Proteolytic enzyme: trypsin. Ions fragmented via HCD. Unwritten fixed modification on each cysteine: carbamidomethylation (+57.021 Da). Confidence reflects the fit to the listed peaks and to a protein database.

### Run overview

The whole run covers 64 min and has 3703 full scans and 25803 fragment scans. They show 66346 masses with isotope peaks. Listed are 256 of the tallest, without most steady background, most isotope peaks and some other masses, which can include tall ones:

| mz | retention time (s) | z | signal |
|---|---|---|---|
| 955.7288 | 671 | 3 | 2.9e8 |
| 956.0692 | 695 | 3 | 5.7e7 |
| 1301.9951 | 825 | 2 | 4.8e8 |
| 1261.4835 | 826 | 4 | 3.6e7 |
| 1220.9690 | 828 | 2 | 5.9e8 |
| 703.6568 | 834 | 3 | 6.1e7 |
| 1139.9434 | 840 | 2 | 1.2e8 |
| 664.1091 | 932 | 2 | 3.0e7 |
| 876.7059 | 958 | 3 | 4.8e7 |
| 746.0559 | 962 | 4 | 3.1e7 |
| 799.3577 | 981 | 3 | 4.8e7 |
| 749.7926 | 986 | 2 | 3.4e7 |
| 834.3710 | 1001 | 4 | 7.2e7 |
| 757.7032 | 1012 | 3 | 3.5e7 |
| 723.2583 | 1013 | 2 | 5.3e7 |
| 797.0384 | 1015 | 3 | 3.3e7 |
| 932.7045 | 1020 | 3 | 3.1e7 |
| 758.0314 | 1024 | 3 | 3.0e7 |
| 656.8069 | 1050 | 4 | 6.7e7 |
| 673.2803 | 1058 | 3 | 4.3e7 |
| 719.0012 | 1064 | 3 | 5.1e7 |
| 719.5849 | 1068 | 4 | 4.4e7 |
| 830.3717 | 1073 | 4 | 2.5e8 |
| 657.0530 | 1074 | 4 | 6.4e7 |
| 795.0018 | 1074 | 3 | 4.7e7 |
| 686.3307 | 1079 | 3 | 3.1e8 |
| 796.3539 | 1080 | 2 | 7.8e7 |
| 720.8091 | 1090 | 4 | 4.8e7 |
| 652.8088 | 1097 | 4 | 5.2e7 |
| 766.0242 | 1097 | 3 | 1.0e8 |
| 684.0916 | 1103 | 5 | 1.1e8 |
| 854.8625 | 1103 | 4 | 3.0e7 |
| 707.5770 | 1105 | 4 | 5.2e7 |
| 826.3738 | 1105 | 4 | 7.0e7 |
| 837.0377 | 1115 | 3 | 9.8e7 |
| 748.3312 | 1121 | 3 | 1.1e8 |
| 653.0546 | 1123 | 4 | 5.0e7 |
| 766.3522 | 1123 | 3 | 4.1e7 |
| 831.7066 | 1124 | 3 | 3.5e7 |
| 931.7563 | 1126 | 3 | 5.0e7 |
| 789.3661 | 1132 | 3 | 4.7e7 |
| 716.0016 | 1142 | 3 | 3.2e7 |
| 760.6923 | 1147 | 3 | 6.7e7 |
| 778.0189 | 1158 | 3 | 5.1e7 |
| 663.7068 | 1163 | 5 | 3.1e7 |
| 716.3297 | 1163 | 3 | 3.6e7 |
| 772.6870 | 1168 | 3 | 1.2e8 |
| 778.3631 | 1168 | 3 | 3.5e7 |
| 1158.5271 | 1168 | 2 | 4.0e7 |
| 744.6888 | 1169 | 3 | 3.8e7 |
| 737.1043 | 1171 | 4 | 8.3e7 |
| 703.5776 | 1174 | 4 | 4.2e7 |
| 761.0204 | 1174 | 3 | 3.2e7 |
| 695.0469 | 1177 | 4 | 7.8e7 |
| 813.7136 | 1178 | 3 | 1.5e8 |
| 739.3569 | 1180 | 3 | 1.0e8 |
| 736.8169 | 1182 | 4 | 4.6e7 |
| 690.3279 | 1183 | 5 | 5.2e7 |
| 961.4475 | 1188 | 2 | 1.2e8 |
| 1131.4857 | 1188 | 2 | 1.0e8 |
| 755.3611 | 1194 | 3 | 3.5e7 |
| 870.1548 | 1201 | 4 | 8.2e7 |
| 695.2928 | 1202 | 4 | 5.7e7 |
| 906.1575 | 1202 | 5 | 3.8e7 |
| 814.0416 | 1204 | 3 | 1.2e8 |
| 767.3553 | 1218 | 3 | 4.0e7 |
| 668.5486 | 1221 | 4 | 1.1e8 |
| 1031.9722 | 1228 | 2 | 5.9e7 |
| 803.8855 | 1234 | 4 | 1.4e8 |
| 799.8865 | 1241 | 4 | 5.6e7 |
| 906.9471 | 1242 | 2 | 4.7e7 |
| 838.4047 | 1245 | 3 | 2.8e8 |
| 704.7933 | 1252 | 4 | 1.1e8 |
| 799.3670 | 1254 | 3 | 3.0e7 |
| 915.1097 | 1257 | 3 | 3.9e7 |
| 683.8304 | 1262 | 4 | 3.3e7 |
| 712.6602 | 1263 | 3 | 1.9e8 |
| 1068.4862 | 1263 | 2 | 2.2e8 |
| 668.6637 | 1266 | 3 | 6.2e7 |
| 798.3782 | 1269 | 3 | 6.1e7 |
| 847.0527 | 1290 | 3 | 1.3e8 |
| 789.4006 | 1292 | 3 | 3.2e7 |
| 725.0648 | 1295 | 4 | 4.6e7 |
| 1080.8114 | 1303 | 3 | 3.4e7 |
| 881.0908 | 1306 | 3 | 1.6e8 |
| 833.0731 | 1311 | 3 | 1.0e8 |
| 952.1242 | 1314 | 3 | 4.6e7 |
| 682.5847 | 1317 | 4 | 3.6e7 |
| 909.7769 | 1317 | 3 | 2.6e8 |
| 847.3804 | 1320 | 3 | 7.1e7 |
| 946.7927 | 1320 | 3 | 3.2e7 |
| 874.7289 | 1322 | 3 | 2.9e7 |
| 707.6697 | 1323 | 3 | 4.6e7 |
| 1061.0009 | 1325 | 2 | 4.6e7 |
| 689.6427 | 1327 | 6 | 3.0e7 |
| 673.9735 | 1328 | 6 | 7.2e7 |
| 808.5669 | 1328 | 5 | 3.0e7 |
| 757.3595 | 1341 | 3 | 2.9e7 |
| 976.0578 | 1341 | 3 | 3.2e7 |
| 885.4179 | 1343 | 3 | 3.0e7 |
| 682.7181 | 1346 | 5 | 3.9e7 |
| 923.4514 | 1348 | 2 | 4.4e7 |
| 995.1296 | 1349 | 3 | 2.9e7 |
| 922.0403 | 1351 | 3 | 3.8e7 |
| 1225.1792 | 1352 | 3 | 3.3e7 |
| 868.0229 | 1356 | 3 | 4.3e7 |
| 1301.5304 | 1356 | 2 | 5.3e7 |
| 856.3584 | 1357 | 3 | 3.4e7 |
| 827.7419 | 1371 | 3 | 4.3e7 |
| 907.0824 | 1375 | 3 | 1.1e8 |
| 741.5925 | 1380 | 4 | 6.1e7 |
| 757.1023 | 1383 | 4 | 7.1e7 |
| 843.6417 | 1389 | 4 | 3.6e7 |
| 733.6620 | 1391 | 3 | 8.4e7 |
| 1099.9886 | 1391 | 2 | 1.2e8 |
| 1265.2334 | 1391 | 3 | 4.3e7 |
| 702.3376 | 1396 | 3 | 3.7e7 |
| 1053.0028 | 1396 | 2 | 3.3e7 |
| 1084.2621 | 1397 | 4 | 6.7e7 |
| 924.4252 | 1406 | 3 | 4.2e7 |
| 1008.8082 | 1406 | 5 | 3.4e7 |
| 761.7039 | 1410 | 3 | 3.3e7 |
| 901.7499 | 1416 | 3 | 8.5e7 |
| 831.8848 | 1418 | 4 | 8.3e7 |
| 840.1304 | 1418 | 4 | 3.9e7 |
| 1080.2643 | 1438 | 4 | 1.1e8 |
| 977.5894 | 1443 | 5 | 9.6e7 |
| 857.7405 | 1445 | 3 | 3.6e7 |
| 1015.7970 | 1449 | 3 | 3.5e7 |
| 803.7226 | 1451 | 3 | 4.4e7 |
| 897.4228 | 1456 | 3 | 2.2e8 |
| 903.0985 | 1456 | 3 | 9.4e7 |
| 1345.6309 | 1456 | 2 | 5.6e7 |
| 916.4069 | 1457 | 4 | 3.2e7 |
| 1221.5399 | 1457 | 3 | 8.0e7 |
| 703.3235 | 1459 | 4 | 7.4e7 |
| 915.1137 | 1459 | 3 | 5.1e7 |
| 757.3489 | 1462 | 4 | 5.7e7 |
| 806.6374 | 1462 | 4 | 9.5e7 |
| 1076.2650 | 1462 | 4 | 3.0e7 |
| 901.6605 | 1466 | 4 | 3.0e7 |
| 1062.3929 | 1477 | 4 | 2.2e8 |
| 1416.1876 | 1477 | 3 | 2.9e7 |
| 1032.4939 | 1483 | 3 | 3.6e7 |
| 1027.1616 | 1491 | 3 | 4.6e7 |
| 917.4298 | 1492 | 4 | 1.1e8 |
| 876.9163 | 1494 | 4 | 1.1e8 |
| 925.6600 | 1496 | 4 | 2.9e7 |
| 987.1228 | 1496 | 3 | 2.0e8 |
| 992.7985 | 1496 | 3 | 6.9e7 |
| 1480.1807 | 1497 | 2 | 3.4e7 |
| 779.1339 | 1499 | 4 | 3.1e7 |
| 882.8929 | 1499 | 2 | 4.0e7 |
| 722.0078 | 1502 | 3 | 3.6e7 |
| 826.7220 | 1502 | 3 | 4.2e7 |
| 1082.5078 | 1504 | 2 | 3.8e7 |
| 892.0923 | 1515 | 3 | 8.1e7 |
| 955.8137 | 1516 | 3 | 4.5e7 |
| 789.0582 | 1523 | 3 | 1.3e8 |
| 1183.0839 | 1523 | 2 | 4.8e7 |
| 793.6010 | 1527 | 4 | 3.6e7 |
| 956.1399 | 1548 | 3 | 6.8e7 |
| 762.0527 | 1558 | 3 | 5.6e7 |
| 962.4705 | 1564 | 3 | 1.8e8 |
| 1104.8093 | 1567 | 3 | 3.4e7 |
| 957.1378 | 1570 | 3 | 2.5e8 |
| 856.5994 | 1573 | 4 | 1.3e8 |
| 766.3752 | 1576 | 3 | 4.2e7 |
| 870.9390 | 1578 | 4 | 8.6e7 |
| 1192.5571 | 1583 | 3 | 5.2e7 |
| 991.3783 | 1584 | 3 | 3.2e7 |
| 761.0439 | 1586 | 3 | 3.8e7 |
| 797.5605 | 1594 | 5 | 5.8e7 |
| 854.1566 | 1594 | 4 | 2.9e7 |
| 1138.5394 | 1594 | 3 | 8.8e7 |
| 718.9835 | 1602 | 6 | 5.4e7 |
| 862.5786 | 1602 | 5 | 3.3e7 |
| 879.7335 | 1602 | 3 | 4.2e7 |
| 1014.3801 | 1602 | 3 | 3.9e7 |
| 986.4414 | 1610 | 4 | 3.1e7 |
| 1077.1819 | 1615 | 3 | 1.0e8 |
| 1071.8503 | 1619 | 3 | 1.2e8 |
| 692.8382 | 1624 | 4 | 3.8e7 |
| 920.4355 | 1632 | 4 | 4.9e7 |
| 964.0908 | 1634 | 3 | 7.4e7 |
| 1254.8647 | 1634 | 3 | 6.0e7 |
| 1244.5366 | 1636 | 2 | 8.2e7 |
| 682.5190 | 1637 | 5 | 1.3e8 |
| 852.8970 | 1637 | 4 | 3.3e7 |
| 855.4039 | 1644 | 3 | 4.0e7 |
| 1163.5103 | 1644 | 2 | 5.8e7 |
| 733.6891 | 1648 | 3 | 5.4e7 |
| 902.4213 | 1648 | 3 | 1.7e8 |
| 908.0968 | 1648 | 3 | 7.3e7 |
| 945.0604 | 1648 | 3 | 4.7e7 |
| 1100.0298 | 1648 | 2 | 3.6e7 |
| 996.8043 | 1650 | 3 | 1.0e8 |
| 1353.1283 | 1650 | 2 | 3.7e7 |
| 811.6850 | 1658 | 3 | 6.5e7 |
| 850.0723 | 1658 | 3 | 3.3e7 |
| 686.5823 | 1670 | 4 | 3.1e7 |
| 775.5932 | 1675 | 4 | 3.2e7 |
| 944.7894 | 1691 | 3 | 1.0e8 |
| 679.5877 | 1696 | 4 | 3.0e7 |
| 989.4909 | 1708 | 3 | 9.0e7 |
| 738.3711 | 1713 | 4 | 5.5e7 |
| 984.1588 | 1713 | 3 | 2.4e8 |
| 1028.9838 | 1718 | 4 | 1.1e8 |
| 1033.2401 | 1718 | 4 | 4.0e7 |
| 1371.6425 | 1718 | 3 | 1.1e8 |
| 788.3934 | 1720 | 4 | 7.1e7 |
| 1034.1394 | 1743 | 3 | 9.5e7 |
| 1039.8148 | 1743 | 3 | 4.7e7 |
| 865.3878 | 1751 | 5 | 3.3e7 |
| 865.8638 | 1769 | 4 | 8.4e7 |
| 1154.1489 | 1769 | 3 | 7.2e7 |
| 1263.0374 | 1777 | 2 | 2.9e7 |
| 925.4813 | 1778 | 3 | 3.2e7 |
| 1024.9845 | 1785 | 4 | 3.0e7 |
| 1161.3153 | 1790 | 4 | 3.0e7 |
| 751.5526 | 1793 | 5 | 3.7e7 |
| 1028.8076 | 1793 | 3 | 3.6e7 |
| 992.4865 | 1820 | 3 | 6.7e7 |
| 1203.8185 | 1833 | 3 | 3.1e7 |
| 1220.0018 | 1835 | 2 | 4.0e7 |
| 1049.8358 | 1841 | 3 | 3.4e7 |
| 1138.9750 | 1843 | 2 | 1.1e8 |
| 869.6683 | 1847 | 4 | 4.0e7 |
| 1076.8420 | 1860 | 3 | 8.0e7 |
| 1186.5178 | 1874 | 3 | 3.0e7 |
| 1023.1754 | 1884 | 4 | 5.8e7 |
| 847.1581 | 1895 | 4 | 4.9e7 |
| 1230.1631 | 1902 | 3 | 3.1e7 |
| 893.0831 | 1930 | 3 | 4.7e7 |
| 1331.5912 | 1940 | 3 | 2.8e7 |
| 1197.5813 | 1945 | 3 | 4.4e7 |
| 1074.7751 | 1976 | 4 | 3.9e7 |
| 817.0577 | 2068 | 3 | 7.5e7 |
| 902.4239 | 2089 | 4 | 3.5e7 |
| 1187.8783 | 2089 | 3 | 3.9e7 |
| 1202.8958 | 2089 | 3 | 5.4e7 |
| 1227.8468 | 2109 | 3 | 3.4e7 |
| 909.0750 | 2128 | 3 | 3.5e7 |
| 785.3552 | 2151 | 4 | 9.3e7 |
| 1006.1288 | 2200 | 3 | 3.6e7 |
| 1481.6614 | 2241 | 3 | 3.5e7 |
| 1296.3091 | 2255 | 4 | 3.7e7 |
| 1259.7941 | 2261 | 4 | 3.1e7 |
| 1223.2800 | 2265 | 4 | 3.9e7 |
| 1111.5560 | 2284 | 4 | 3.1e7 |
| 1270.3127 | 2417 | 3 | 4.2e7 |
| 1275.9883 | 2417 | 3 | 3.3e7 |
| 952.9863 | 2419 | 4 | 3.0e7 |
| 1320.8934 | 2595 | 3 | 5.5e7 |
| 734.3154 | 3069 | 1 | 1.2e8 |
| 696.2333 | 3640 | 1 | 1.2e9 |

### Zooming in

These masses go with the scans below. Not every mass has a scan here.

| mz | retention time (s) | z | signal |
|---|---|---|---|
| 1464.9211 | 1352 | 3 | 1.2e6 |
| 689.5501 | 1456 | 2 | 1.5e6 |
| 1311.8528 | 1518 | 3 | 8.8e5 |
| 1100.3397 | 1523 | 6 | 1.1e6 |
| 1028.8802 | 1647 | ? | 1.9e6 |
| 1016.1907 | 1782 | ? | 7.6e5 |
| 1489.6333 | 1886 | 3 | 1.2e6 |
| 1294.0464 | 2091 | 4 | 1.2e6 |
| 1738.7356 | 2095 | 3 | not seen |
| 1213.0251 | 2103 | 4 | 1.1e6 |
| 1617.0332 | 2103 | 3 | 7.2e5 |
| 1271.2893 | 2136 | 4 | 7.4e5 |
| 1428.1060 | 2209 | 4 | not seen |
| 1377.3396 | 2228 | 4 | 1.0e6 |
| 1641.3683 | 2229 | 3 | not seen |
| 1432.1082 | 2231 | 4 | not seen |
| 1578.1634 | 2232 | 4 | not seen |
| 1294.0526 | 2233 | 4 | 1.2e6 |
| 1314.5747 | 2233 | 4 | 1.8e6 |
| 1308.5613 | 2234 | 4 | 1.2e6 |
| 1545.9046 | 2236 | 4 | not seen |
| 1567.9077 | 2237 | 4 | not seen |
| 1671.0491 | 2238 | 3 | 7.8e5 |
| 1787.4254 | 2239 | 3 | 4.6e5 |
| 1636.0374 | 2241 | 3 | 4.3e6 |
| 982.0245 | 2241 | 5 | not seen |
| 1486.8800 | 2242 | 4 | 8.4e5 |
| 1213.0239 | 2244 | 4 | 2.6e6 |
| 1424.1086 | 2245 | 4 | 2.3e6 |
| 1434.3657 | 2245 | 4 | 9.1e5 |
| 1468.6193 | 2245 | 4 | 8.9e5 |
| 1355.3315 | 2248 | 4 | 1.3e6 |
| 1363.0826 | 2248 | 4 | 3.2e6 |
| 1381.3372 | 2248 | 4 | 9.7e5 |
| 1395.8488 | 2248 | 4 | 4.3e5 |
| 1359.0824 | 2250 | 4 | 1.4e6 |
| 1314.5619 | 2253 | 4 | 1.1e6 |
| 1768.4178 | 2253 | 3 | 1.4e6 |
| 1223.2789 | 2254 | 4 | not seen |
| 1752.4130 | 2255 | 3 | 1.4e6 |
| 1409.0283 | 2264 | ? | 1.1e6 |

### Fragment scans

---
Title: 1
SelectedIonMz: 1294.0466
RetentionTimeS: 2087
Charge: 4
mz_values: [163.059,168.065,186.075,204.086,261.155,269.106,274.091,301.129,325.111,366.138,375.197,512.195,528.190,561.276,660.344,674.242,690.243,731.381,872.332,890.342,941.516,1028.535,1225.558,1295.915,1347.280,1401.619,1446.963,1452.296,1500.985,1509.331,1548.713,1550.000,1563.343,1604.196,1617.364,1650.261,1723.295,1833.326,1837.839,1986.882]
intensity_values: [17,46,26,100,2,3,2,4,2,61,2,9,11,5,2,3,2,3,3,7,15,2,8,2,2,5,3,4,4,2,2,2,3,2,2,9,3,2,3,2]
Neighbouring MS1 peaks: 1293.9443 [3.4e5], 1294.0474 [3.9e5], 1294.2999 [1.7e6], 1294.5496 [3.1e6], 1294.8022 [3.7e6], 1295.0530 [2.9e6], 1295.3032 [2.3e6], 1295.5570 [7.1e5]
Suggested sequence: MHYDQSQPPYYNVTAM[+15.9949]NVPIAVWNGGK, glycosylated (about 2077 Da of glycan, composition uncertain)
Est. probability: 90%
Identified fragments: HexNAc-2H2O oxonium at 168.065, HexNAc-H2O oxonium at 186.075, HexNAc oxonium at 204.086, y3 at 261.155, b2 at 269.106, HY internal at 301.129, HexHexNAc oxonium at 366.138, y4 at 375.197, HexHexNAcFuc oxonium at 512.195, Hex2HexNAc oxonium at 528.190, y5 at 561.276, y6 at 660.344, y7 at 731.381, b7-H2O at 872.332, b7 at 890.342, y9 at 941.516, Y0++ at 1548.713, Y1++ at 1650.261, Y1+Fuc++ at 1723.295

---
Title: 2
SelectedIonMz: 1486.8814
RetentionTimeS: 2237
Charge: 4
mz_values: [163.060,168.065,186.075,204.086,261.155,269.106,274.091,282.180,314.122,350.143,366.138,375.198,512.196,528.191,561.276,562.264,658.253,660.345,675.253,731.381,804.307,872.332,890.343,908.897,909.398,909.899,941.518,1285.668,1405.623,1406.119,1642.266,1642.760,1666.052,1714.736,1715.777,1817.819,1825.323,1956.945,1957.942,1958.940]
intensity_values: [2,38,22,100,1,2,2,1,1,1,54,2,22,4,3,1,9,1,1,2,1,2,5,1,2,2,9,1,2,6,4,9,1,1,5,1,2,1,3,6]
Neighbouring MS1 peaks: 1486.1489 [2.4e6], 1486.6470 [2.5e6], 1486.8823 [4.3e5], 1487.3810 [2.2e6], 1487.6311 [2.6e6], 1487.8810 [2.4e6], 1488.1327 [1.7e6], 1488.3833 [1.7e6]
Suggested sequence: no reliable match

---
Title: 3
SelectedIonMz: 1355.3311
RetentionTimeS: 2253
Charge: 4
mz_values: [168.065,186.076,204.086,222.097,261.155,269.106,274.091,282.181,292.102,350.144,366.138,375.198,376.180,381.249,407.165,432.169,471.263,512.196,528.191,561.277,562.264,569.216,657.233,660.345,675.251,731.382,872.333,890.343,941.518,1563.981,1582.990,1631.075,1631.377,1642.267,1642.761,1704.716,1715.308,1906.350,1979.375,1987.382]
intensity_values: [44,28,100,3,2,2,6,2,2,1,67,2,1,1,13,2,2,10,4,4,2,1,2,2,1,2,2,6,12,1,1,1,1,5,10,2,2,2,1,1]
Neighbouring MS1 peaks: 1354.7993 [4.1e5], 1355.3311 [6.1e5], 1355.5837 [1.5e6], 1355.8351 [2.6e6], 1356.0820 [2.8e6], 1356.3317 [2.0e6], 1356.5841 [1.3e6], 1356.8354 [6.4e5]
Suggested sequence: none found

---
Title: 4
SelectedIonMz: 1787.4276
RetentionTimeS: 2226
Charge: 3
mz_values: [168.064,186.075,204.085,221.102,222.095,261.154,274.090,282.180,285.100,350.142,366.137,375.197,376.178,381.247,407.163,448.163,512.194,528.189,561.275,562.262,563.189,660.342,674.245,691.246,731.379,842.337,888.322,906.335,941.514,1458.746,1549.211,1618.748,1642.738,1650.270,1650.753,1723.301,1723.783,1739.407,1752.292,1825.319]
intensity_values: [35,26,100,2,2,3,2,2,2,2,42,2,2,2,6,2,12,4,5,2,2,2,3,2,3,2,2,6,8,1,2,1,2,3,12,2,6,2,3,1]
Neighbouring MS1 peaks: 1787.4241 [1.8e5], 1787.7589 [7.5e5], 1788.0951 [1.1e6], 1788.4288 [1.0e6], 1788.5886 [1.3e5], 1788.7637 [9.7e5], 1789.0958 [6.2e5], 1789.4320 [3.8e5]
Suggested sequence: unidentified

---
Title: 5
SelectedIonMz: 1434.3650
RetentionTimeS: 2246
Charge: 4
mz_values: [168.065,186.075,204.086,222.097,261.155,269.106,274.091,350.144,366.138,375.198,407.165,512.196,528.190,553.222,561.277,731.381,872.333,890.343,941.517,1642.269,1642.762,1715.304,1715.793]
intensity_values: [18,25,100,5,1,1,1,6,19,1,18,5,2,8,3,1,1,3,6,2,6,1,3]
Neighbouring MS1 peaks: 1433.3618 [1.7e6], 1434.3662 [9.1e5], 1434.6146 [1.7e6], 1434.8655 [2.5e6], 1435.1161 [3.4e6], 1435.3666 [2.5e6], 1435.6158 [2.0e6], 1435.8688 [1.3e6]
Suggested sequence: unidentified

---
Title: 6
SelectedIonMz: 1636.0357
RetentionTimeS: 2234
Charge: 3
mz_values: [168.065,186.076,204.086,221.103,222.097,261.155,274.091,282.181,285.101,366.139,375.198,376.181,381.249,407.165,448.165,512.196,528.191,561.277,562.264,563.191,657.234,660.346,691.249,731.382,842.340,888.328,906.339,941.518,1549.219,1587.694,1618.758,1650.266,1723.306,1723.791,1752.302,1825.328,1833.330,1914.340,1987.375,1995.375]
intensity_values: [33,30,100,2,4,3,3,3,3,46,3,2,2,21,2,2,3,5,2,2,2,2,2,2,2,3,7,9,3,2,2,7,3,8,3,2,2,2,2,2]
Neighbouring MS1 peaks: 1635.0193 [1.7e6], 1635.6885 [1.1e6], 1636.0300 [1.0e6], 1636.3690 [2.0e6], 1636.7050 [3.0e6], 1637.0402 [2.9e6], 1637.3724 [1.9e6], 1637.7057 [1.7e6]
Suggested sequence: no peptide assigned

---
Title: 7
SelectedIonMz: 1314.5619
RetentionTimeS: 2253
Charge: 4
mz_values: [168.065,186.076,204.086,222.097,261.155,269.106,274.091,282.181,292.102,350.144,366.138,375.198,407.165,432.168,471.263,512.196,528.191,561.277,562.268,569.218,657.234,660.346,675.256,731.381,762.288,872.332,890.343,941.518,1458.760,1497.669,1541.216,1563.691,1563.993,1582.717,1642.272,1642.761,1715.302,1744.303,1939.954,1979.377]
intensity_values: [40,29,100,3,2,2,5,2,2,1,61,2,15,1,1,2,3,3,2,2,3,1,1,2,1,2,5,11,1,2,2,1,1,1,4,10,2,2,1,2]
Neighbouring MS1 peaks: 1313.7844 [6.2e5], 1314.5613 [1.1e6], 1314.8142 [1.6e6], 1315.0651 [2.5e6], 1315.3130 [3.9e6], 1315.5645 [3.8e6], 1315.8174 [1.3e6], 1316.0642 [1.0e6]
Suggested sequence: MHYDQSQPPYYNVTAMNVPIAVWNGGK carrying about 2175 Da of N-glycan of unsettled composition
Est. probability: 90%
Identified fragments: HexNAc-2H2O oxonium at 168.065, HexNAc-H2O oxonium at 186.076, HexNAc oxonium at 204.086, y3 at 261.155, b2 at 269.106, PIA internal at 282.181, HexHexNAc oxonium at 366.138, y4 at 375.198, b3 at 432.168, y9++ at 471.263, HexHexNAcFuc oxonium at 512.196, Hex2HexNAc oxonium at 528.191, y5 at 561.277, y6 at 660.346, b5 at 675.256, y7 at 731.381, b6 at 762.288, b7-H2O at 872.332, b7 at 890.343, y9 at 941.518, Y1++ at 1642.272, Y1++ 13C at 1642.761, Y1+Fuc++ at 1715.302

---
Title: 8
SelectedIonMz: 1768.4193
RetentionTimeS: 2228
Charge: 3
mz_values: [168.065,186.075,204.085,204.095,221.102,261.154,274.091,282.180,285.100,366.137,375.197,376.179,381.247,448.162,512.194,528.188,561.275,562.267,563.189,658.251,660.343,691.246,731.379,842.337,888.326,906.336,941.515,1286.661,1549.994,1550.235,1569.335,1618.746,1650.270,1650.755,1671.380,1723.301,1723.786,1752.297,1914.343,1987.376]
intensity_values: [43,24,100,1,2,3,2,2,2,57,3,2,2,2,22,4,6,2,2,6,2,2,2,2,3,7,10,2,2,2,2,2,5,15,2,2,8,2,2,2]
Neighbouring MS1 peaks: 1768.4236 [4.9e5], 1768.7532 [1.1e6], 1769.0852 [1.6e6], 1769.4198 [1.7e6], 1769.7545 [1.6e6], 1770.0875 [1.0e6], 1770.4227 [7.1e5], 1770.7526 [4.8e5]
Suggested sequence: no peptide assigned

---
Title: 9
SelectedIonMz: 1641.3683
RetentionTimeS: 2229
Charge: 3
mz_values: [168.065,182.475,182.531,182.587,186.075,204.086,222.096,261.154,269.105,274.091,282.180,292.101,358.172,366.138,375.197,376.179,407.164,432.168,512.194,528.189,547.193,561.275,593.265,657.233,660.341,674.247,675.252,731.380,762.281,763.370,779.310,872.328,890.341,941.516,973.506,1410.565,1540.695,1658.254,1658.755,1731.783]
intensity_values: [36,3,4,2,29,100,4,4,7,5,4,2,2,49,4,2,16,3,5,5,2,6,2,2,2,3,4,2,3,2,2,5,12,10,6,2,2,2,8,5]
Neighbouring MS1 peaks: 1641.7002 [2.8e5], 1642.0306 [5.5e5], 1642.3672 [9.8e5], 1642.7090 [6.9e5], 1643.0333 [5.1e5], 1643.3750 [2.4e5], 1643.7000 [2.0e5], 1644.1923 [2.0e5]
Suggested sequence: no peptide assigned

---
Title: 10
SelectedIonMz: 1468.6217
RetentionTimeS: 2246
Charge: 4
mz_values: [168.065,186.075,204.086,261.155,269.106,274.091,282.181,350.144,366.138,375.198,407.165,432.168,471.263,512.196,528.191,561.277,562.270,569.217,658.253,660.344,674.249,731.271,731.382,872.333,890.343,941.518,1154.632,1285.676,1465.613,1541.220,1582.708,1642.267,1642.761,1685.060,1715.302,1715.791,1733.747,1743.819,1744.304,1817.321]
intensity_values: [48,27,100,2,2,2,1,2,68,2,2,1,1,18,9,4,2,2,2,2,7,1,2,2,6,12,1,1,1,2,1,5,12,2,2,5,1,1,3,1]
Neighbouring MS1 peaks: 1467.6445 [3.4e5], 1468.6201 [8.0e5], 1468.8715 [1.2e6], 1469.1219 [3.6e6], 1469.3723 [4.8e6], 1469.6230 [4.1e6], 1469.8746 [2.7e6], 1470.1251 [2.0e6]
Suggested sequence: MHYDQSQPPYYNVTAMNVPIAVWNGGK, glycosylated (about 2791 Da of glycan, composition uncertain)
Est. probability: 90%
Identified fragments: HexNAc-2H2O oxonium at 168.065, HexNAc-H2O oxonium at 186.075, HexNAc oxonium at 204.086, y3 at 261.155, b2 at 269.106, PIA internal at 282.181, HexHexNAc oxonium at 366.138, y4 at 375.198, b3 at 432.168, y9++ at 471.263, HexHexNAcFuc oxonium at 512.196, Hex2HexNAc oxonium at 528.191, y5 at 561.277, y6 at 660.344, y7 at 731.382, b7-H2O at 872.333, b7 at 890.343, y9 at 941.518, y11 at 1154.632, y12 at 1285.676, Y1++ at 1642.267, Y1++ 13C at 1642.761, Y1+Fuc++ at 1715.302, Y1+Fuc++ 13C at 1715.791

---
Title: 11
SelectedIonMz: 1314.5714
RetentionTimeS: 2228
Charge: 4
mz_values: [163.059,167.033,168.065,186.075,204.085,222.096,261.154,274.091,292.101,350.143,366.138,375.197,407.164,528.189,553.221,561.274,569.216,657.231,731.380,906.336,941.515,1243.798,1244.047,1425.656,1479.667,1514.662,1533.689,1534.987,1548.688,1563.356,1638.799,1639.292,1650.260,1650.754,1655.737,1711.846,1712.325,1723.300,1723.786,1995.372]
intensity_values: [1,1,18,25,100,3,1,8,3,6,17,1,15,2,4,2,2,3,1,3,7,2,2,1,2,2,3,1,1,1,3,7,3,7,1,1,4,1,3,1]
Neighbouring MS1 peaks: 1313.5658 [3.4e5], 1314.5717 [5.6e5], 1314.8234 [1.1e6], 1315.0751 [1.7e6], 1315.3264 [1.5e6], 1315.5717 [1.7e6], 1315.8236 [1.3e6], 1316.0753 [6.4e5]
Suggested sequence: no reliable match

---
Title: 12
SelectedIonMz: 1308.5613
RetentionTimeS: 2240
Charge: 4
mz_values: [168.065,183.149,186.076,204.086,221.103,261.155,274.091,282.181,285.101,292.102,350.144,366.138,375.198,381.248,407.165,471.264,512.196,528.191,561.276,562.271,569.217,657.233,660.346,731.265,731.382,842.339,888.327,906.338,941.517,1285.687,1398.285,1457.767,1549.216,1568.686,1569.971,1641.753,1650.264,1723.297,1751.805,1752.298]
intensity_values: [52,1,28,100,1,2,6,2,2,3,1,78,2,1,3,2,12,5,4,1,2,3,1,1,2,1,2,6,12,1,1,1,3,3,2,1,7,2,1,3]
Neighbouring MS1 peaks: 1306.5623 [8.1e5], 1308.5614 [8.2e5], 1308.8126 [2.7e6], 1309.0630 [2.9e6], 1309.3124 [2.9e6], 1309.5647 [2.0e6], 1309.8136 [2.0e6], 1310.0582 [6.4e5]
Suggested sequence: M[+15.9949]HYDQSQPPYYNVTAMNVPIAVWNGGK, glycosylated (about 2134 Da of glycan, composition uncertain), taking the precursor as the M+1 isotope peak
Est. probability: 90%
Identified fragments: HexNAc-2H2O oxonium at 168.065, HexNAc-H2O oxonium at 186.076, HexNAc oxonium at 204.086, b2-CH4SO at 221.103, y3 at 261.155, PIA internal at 282.181, b2 at 285.101, HexHexNAc oxonium at 366.138, y4 at 375.198, VPIA internal at 381.248, y9++ at 471.264, HexHexNAcFuc oxonium at 512.196, Hex2HexNAc oxonium at 528.191, y5 at 561.276, y6 at 660.346, y7 at 731.382, b7-CH4SO at 842.339, b7-H2O at 888.327, b7 at 906.338, y9 at 941.517, y14 at 1457.767, Y1++ at 1650.264, Y1+Fuc++ at 1723.297, Y2++ at 1751.805, Y2++ 13C at 1752.298

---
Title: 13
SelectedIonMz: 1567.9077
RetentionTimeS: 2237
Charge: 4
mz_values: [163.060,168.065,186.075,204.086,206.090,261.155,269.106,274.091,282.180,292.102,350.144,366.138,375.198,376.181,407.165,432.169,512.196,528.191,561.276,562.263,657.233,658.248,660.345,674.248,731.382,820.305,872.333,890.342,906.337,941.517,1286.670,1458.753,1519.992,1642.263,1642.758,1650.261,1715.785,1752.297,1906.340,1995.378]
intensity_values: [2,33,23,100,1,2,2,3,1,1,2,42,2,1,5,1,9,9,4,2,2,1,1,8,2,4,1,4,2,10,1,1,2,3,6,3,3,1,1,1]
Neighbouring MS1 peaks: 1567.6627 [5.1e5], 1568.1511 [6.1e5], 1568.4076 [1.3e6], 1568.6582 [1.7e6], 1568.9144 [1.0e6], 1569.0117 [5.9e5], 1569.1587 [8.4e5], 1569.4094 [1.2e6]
Suggested sequence: no peptide assigned

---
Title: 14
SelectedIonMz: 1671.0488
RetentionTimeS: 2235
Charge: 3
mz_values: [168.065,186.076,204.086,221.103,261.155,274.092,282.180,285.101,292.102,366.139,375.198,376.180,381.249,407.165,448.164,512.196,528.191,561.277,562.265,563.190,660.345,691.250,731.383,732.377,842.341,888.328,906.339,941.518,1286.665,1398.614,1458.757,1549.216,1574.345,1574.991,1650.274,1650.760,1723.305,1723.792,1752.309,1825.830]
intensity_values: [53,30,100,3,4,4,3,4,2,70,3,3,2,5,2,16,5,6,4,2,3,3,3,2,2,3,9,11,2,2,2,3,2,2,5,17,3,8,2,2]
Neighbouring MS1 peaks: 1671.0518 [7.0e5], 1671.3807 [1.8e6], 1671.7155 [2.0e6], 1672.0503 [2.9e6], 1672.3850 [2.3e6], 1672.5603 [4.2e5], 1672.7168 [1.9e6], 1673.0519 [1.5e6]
Suggested sequence: unidentified

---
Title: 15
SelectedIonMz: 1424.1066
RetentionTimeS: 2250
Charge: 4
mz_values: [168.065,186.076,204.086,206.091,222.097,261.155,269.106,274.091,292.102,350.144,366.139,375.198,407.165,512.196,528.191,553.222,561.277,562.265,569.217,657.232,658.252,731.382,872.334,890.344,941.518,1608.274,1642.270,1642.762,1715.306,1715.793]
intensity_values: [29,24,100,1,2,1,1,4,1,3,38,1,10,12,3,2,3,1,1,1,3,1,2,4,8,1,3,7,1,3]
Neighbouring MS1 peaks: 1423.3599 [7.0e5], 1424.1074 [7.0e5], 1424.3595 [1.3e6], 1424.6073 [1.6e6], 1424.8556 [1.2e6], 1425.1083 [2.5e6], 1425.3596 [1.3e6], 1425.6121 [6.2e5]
Suggested sequence: unknown

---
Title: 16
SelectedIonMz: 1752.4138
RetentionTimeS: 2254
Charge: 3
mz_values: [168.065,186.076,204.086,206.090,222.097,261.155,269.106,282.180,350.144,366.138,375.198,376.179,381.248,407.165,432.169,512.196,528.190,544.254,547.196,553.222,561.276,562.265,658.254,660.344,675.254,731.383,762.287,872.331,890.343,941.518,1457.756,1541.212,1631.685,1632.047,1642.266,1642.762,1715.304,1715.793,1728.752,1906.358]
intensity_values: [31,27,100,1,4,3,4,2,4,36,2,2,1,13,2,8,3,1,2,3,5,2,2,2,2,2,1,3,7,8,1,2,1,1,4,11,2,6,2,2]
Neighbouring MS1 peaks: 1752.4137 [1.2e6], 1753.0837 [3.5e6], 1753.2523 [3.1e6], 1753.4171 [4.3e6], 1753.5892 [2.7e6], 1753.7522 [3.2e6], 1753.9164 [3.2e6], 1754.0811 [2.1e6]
Suggested sequence: unidentified

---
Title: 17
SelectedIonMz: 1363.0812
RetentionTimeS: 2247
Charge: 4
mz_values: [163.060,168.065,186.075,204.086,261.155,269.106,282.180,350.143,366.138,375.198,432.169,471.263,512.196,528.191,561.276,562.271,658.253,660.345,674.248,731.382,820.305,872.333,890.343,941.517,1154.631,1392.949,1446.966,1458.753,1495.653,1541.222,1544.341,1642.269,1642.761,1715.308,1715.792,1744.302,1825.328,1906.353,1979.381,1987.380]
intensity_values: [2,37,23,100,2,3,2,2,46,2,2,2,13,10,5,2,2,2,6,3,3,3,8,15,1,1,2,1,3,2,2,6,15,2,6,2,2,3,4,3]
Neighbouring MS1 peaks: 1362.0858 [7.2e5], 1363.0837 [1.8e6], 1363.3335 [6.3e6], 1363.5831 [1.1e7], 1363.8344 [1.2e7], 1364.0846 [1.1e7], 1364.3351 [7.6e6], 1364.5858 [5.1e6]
Suggested sequence: unidentified

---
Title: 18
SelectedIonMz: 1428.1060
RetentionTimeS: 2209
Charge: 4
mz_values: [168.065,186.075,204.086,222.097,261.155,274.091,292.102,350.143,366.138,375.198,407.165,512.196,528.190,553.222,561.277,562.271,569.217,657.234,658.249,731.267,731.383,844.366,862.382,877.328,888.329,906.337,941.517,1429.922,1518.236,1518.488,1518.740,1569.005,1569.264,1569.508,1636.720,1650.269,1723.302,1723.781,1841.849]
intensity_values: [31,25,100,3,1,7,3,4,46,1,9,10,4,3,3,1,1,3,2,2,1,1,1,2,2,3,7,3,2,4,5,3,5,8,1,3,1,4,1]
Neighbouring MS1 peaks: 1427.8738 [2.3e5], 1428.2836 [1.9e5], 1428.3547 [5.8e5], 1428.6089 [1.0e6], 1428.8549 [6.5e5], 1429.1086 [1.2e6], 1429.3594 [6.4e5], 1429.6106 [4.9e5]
Suggested sequence: none found

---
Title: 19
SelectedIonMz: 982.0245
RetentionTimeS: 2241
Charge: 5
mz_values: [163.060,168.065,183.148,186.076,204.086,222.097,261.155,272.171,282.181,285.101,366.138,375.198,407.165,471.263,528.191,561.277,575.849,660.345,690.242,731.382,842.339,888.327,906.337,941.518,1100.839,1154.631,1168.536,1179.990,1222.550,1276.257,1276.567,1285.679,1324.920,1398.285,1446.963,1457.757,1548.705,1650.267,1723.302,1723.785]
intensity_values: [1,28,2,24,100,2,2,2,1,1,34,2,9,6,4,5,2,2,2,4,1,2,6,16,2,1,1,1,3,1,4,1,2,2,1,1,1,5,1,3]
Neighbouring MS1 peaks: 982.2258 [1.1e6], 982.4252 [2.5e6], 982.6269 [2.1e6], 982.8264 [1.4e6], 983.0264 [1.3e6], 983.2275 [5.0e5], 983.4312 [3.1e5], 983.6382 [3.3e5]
Suggested sequence: M[+15.9949]HYDQSQPPYYN[+1809.6661]VTAMNVPIAVWNGGK
Est. probability: 90%
Identified fragments: HexNAc-2H2O oxonium at 168.065, HexNAc-H2O oxonium at 186.076, HexNAc oxonium at 204.086, y3 at 261.155, PIA internal at 282.181, b2 at 285.101, HexHexNAc oxonium at 366.138, y4 at 375.198, y9++ at 471.263, Hex2HexNAc oxonium at 528.191, y5 at 561.277, y6 at 660.345, y7 at 731.382, b7-CH4SO at 842.339, b7-H2O at 888.327, b7 at 906.337, y9 at 941.518, y11 at 1154.631, y12 at 1285.679, y14 at 1457.757, Y0++ at 1548.705, Y1++ at 1650.267

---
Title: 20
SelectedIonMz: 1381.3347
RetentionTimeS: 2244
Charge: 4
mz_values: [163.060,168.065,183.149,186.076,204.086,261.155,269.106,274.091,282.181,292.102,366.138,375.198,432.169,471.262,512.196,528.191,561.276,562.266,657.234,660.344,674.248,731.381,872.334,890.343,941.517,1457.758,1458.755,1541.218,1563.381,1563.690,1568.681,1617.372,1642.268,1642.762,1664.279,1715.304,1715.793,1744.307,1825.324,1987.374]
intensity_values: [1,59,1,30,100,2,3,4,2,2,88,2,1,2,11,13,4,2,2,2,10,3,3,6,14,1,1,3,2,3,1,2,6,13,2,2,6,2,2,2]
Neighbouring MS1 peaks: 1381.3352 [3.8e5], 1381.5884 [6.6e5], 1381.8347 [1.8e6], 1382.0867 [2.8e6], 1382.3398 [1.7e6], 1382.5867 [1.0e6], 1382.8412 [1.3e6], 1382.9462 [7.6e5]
Suggested sequence: unassigned

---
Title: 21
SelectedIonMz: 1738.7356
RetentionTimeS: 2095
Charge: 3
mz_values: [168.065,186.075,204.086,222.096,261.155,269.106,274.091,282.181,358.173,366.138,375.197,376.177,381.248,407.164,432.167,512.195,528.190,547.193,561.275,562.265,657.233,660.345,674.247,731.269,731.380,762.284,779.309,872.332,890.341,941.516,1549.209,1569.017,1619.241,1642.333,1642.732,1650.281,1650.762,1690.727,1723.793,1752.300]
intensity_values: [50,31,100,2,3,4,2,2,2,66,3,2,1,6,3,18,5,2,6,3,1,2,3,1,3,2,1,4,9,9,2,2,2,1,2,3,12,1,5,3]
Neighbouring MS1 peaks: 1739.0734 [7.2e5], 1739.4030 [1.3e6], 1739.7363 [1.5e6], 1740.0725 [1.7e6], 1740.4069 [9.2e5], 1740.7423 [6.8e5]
Suggested sequence: unassigned

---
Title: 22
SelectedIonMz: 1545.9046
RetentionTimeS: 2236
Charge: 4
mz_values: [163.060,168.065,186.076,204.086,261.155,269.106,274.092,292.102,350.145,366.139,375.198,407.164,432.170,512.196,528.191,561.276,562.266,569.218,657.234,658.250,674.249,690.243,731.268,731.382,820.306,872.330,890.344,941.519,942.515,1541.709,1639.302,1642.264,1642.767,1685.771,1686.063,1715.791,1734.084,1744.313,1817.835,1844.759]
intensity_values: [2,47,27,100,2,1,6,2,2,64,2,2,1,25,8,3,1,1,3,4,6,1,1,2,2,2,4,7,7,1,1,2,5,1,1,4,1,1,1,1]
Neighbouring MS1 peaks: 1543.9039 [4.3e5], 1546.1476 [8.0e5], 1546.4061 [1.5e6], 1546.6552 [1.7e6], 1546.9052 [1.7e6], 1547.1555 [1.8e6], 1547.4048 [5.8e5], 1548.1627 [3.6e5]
Suggested sequence: no peptide assigned

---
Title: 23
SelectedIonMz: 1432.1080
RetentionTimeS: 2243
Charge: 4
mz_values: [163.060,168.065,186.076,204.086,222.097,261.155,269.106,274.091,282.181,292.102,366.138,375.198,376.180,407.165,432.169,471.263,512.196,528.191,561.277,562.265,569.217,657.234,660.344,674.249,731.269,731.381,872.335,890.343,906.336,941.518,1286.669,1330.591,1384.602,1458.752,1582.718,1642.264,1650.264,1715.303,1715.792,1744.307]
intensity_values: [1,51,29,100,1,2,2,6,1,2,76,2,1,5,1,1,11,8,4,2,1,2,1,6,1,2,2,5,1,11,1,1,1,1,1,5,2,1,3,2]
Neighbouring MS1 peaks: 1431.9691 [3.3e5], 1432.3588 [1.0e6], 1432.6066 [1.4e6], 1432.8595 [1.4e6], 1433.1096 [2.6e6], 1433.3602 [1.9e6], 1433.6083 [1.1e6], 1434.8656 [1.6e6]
Suggested sequence: unidentified

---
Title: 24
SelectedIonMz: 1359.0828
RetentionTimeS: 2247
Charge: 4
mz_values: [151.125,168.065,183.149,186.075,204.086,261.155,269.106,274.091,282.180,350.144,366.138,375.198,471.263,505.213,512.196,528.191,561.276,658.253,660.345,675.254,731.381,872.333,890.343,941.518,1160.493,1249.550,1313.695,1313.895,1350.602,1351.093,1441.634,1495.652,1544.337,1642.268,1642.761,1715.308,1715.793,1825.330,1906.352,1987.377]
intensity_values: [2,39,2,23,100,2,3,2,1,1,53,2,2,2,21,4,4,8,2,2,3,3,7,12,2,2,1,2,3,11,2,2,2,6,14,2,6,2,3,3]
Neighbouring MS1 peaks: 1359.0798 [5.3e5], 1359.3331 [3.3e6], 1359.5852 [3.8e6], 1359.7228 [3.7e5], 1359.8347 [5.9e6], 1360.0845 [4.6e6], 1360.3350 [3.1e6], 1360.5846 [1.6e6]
Suggested sequence: unassigned

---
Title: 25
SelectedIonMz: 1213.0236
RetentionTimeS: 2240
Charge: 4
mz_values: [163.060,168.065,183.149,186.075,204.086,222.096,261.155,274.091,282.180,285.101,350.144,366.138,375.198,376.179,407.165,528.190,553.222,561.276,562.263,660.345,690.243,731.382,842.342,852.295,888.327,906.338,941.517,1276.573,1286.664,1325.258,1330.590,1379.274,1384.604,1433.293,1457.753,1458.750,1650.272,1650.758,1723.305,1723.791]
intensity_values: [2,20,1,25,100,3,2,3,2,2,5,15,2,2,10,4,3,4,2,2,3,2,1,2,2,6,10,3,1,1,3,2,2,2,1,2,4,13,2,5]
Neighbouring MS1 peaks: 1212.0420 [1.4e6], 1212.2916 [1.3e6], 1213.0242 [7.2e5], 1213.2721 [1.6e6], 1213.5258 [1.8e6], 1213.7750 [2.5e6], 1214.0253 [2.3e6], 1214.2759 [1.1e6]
Suggested sequence: unidentified

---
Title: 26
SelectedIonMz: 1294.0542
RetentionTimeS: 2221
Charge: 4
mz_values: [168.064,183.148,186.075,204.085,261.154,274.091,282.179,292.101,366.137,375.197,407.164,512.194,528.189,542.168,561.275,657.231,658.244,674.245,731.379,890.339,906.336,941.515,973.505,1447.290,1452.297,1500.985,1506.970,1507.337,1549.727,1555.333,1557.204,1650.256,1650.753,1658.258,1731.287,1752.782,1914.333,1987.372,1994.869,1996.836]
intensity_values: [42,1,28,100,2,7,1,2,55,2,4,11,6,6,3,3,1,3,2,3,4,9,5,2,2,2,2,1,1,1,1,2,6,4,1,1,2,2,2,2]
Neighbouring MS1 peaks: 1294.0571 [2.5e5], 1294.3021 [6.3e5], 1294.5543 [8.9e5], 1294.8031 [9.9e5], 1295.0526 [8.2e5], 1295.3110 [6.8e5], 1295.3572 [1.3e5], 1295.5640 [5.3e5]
Suggested sequence: MHYDQSQPPYYNVTAM[+15.9949]NVPIAVWNGGK, glycosylated (about 2077 Da of glycan, composition uncertain)
Est. probability: 90%
Identified fragments: HexNAc-2H2O oxonium at 168.064, HexNAc-H2O oxonium at 186.075, HexNAc oxonium at 204.085, y3 at 261.154, PIA internal at 282.179, HexHexNAc oxonium at 366.137, y4 at 375.197, HexHexNAcFuc oxonium at 512.194, Hex2HexNAc oxonium at 528.189, y5 at 561.275, y7 at 731.379, b7 at 890.339, y9 at 941.515, Y1++ at 1650.256, Y1++ 13C at 1650.753, Y5++ at 1994.869

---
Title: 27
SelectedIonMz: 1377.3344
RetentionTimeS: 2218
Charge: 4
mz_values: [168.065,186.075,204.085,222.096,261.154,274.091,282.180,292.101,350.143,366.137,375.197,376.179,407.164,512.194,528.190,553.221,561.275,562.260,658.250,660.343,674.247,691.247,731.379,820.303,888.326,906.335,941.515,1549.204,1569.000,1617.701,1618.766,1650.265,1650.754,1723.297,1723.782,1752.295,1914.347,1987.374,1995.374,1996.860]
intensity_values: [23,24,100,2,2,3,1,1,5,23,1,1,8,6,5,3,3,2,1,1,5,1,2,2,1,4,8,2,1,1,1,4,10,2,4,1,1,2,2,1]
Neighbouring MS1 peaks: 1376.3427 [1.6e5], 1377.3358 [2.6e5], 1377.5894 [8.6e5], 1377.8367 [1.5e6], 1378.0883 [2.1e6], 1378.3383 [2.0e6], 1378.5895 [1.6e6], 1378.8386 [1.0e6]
Suggested sequence: unidentified

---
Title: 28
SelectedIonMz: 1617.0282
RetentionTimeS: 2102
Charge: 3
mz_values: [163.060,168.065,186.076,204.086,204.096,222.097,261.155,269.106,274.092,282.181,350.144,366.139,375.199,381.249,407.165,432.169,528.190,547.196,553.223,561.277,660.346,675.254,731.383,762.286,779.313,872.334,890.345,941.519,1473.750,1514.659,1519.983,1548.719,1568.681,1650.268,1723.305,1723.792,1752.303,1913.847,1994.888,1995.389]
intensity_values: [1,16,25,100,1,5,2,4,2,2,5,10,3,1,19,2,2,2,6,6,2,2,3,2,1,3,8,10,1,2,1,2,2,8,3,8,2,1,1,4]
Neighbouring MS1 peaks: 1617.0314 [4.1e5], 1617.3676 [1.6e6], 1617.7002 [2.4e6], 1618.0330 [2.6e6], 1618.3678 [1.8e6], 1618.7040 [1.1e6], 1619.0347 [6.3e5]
Suggested sequence: MHYDQSQPPYYNVTAM[+15.9949]NVPIAVWNGGK plus an N-glycan near 1753 Da; its composition is open
Est. probability: 90%
Identified fragments: HexNAc-2H2O oxonium at 168.065, HexNAc-H2O oxonium at 186.076, HexNAc oxonium at 204.086, y3 at 261.155, b2 at 269.106, PIA internal at 282.181, HexHexNAc oxonium at 366.139, y4 at 375.199, VPIA internal at 381.249, b3 at 432.169, Hex2HexNAc oxonium at 528.190, b4 at 547.196, y5 at 561.277, y6 at 660.346, b5 at 675.254, y7 at 731.383, b6 at 762.286, b7-H2O at 872.334, b7 at 890.345, y9 at 941.519, y14 at 1473.750, Y0++ at 1548.719, Y1++ at 1650.268, Y4++ at 1913.847, Y5++ at 1994.888, Y5++ 13C at 1995.389

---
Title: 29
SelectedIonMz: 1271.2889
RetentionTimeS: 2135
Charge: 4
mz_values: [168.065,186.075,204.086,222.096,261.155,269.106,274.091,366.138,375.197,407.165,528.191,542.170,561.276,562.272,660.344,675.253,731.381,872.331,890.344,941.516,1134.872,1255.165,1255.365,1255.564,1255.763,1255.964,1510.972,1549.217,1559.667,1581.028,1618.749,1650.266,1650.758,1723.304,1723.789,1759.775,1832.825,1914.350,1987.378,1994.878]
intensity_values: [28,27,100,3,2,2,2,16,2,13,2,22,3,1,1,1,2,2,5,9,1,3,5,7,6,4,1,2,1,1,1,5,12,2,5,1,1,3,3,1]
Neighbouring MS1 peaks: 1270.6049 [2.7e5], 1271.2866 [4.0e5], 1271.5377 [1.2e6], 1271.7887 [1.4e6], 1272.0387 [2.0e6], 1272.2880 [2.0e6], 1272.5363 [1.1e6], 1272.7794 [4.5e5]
Suggested sequence: MHYDQSQPPYYNVTAM[+15.9949]NVPIAVWNGGK with an N-glycan of about 1986 Da, composition not settled
Est. probability: 90%
Identified fragments: HexNAc-2H2O oxonium at 168.065, HexNAc-H2O oxonium at 186.075, HexNAc oxonium at 204.086, y3 at 261.155, b2 at 269.106, NeuAc-H2O oxonium at 274.091, HexHexNAc oxonium at 366.138, y4 at 375.197, Hex2HexNAc oxonium at 528.191, y5 at 561.276, y6 at 660.344, b5 at 675.253, y7 at 731.381, b7-H2O at 872.331, b7 at 890.344, y9 at 941.516, Y1++ at 1650.266, Y1++ 13C at 1650.758, Y3++ at 1832.825, Y5++ at 1994.878

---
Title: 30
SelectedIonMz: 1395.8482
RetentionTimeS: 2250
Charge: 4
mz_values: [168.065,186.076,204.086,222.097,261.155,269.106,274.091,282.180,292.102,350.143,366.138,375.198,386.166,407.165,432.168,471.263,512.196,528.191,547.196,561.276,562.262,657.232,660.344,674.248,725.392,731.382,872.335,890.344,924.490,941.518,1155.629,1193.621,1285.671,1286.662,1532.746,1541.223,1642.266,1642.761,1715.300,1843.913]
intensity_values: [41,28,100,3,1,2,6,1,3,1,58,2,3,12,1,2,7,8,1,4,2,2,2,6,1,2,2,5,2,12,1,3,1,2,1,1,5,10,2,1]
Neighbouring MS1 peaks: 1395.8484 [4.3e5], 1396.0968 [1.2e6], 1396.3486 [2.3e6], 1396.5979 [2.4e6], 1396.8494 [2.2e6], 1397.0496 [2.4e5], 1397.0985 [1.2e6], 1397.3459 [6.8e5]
Suggested sequence: MHYDQSQPPYYNVTAMNVPIAVWNGGK with an N-glycan of about 2499 Da, composition not settled, taking the precursor as the M+1 isotope peak
Est. probability: 90%
Identified fragments: HexNAc-2H2O oxonium at 168.065, HexNAc-H2O oxonium at 186.076, HexNAc oxonium at 204.086, y3 at 261.155, b2 at 269.106, PIA internal at 282.180, HexHexNAc oxonium at 366.138, y4 at 375.198, b3 at 432.168, y9++ at 471.263, HexHexNAcFuc oxonium at 512.196, Hex2HexNAc oxonium at 528.191, b4 at 547.196, y5 at 561.276, y6 at 660.344, y7 at 731.382, b7-H2O at 872.335, b7 at 890.344, y9-NH3 at 924.490, y9 at 941.518, y12 at 1285.671, Y1++ at 1642.266, Y1++ 13C at 1642.761, Y1+Fuc++ at 1715.300

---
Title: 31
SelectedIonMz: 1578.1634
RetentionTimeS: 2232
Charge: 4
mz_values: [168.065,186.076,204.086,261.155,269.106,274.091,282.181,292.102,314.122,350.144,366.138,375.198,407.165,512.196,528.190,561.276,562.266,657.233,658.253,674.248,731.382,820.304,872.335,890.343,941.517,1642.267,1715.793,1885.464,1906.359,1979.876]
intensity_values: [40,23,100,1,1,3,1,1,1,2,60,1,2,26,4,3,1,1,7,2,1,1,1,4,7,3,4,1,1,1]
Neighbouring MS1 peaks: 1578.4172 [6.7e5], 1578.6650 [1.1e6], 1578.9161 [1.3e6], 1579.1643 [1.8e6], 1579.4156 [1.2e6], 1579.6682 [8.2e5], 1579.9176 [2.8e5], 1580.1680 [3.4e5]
Suggested sequence: not identified

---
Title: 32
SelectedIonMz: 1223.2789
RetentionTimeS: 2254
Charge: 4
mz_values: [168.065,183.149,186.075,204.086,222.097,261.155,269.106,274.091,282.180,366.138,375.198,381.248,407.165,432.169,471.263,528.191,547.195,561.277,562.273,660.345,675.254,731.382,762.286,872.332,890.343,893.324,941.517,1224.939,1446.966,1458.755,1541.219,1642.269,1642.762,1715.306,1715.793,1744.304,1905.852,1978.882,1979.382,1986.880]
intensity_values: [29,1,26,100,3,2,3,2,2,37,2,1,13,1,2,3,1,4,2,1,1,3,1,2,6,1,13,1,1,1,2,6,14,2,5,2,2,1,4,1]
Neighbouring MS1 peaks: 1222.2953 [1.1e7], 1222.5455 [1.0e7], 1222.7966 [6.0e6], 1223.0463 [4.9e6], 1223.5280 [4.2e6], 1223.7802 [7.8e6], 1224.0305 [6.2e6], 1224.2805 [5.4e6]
Suggested sequence: MHYDQSQPPYYN[+1809.6661]VTAMNVPIAVWNGGK
Est. probability: 90%
Identified fragments: HexNAc-2H2O oxonium at 168.065, HexNAc-H2O oxonium at 186.075, HexNAc oxonium at 204.086, y3 at 261.155, b2 at 269.106, PIA internal at 282.180, HexHexNAc oxonium at 366.138, y4 at 375.198, VPIA internal at 381.248, b3 at 432.169, y9++ at 471.263, Hex2HexNAc oxonium at 528.191, b4 at 547.195, y5 at 561.277, y6 at 660.345, b5 at 675.254, y7 at 731.382, b6 at 762.286, b7-H2O at 872.332, b7 at 890.343, y9 at 941.517, Y1++ at 1642.269, Y1++ 13C at 1642.762, Y4++ at 1905.852, Y5++ at 1986.880

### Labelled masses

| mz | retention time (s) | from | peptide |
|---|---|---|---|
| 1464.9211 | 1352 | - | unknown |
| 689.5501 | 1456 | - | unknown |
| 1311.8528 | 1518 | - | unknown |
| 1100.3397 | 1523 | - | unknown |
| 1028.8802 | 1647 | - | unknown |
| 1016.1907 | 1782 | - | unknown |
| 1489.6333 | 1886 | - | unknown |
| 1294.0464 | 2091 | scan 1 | MHYDQSQPPYYNVTAM[+15.9949]NVPIAVWNGGK with an N-glycan of about 2077 Da, composition not settled |
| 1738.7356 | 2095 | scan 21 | unknown |
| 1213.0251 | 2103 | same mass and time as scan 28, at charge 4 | MHYDQSQPPYYNVTAM[+15.9949]NVPIAVWNGGK with an N-glycan of about 1753 Da, composition not settled |
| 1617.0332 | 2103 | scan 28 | MHYDQSQPPYYNVTAM[+15.9949]NVPIAVWNGGK, glycosylated (about 1753 Da of glycan, composition uncertain) |
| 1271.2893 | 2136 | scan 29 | MHYDQSQPPYYNVTAM[+15.9949]NVPIAVWNGGK with an N-glycan of about 1986 Da, composition not settled |
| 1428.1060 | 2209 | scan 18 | unknown |
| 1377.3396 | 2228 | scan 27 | unknown |
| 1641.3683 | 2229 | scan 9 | unknown |
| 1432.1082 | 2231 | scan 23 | unknown |
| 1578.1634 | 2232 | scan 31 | unknown |
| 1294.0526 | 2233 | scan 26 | MHYDQSQPPYYNVTAM[+15.9949]NVPIAVWNGGK carrying about 2077 Da of N-glycan of unsettled composition |
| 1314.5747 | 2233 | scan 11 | unknown |
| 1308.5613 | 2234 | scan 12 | M[+15.9949]HYDQSQPPYYNVTAMNVPIAVWNGGK plus an N-glycan near 2134 Da; its composition is open, taking the precursor as the M+1 isotope peak |
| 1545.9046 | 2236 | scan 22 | unknown |
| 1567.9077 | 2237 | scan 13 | unknown |
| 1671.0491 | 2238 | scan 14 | unknown |
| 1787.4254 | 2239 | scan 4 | unknown |
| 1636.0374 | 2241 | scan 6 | unknown |
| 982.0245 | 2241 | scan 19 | M[+15.9949]HYDQSQPPYYN[+1809.6661]VTAMNVPIAVWNGGK |
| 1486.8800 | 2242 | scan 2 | unknown |
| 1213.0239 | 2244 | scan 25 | unknown |
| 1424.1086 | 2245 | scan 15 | unknown |
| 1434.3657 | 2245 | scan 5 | unknown |
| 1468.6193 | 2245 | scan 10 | MHYDQSQPPYYNVTAMNVPIAVWNGGK plus an N-glycan near 2791 Da; its composition is open |
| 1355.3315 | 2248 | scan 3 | unknown |
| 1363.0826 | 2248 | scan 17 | unknown |
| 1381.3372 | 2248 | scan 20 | unknown |
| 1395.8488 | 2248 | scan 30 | MHYDQSQPPYYNVTAMNVPIAVWNGGK, glycosylated (about 2499 Da of glycan, composition uncertain), taking the precursor as the M+1 isotope peak |
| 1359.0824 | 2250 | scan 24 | unknown |
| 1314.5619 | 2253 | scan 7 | MHYDQSQPPYYNVTAMNVPIAVWNGGK carrying about 2175 Da of N-glycan of unsettled composition |
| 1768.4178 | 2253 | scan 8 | unknown |
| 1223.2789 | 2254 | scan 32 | MHYDQSQPPYYN[+1809.6661]VTAMNVPIAVWNGGK |
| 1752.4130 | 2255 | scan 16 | unknown |
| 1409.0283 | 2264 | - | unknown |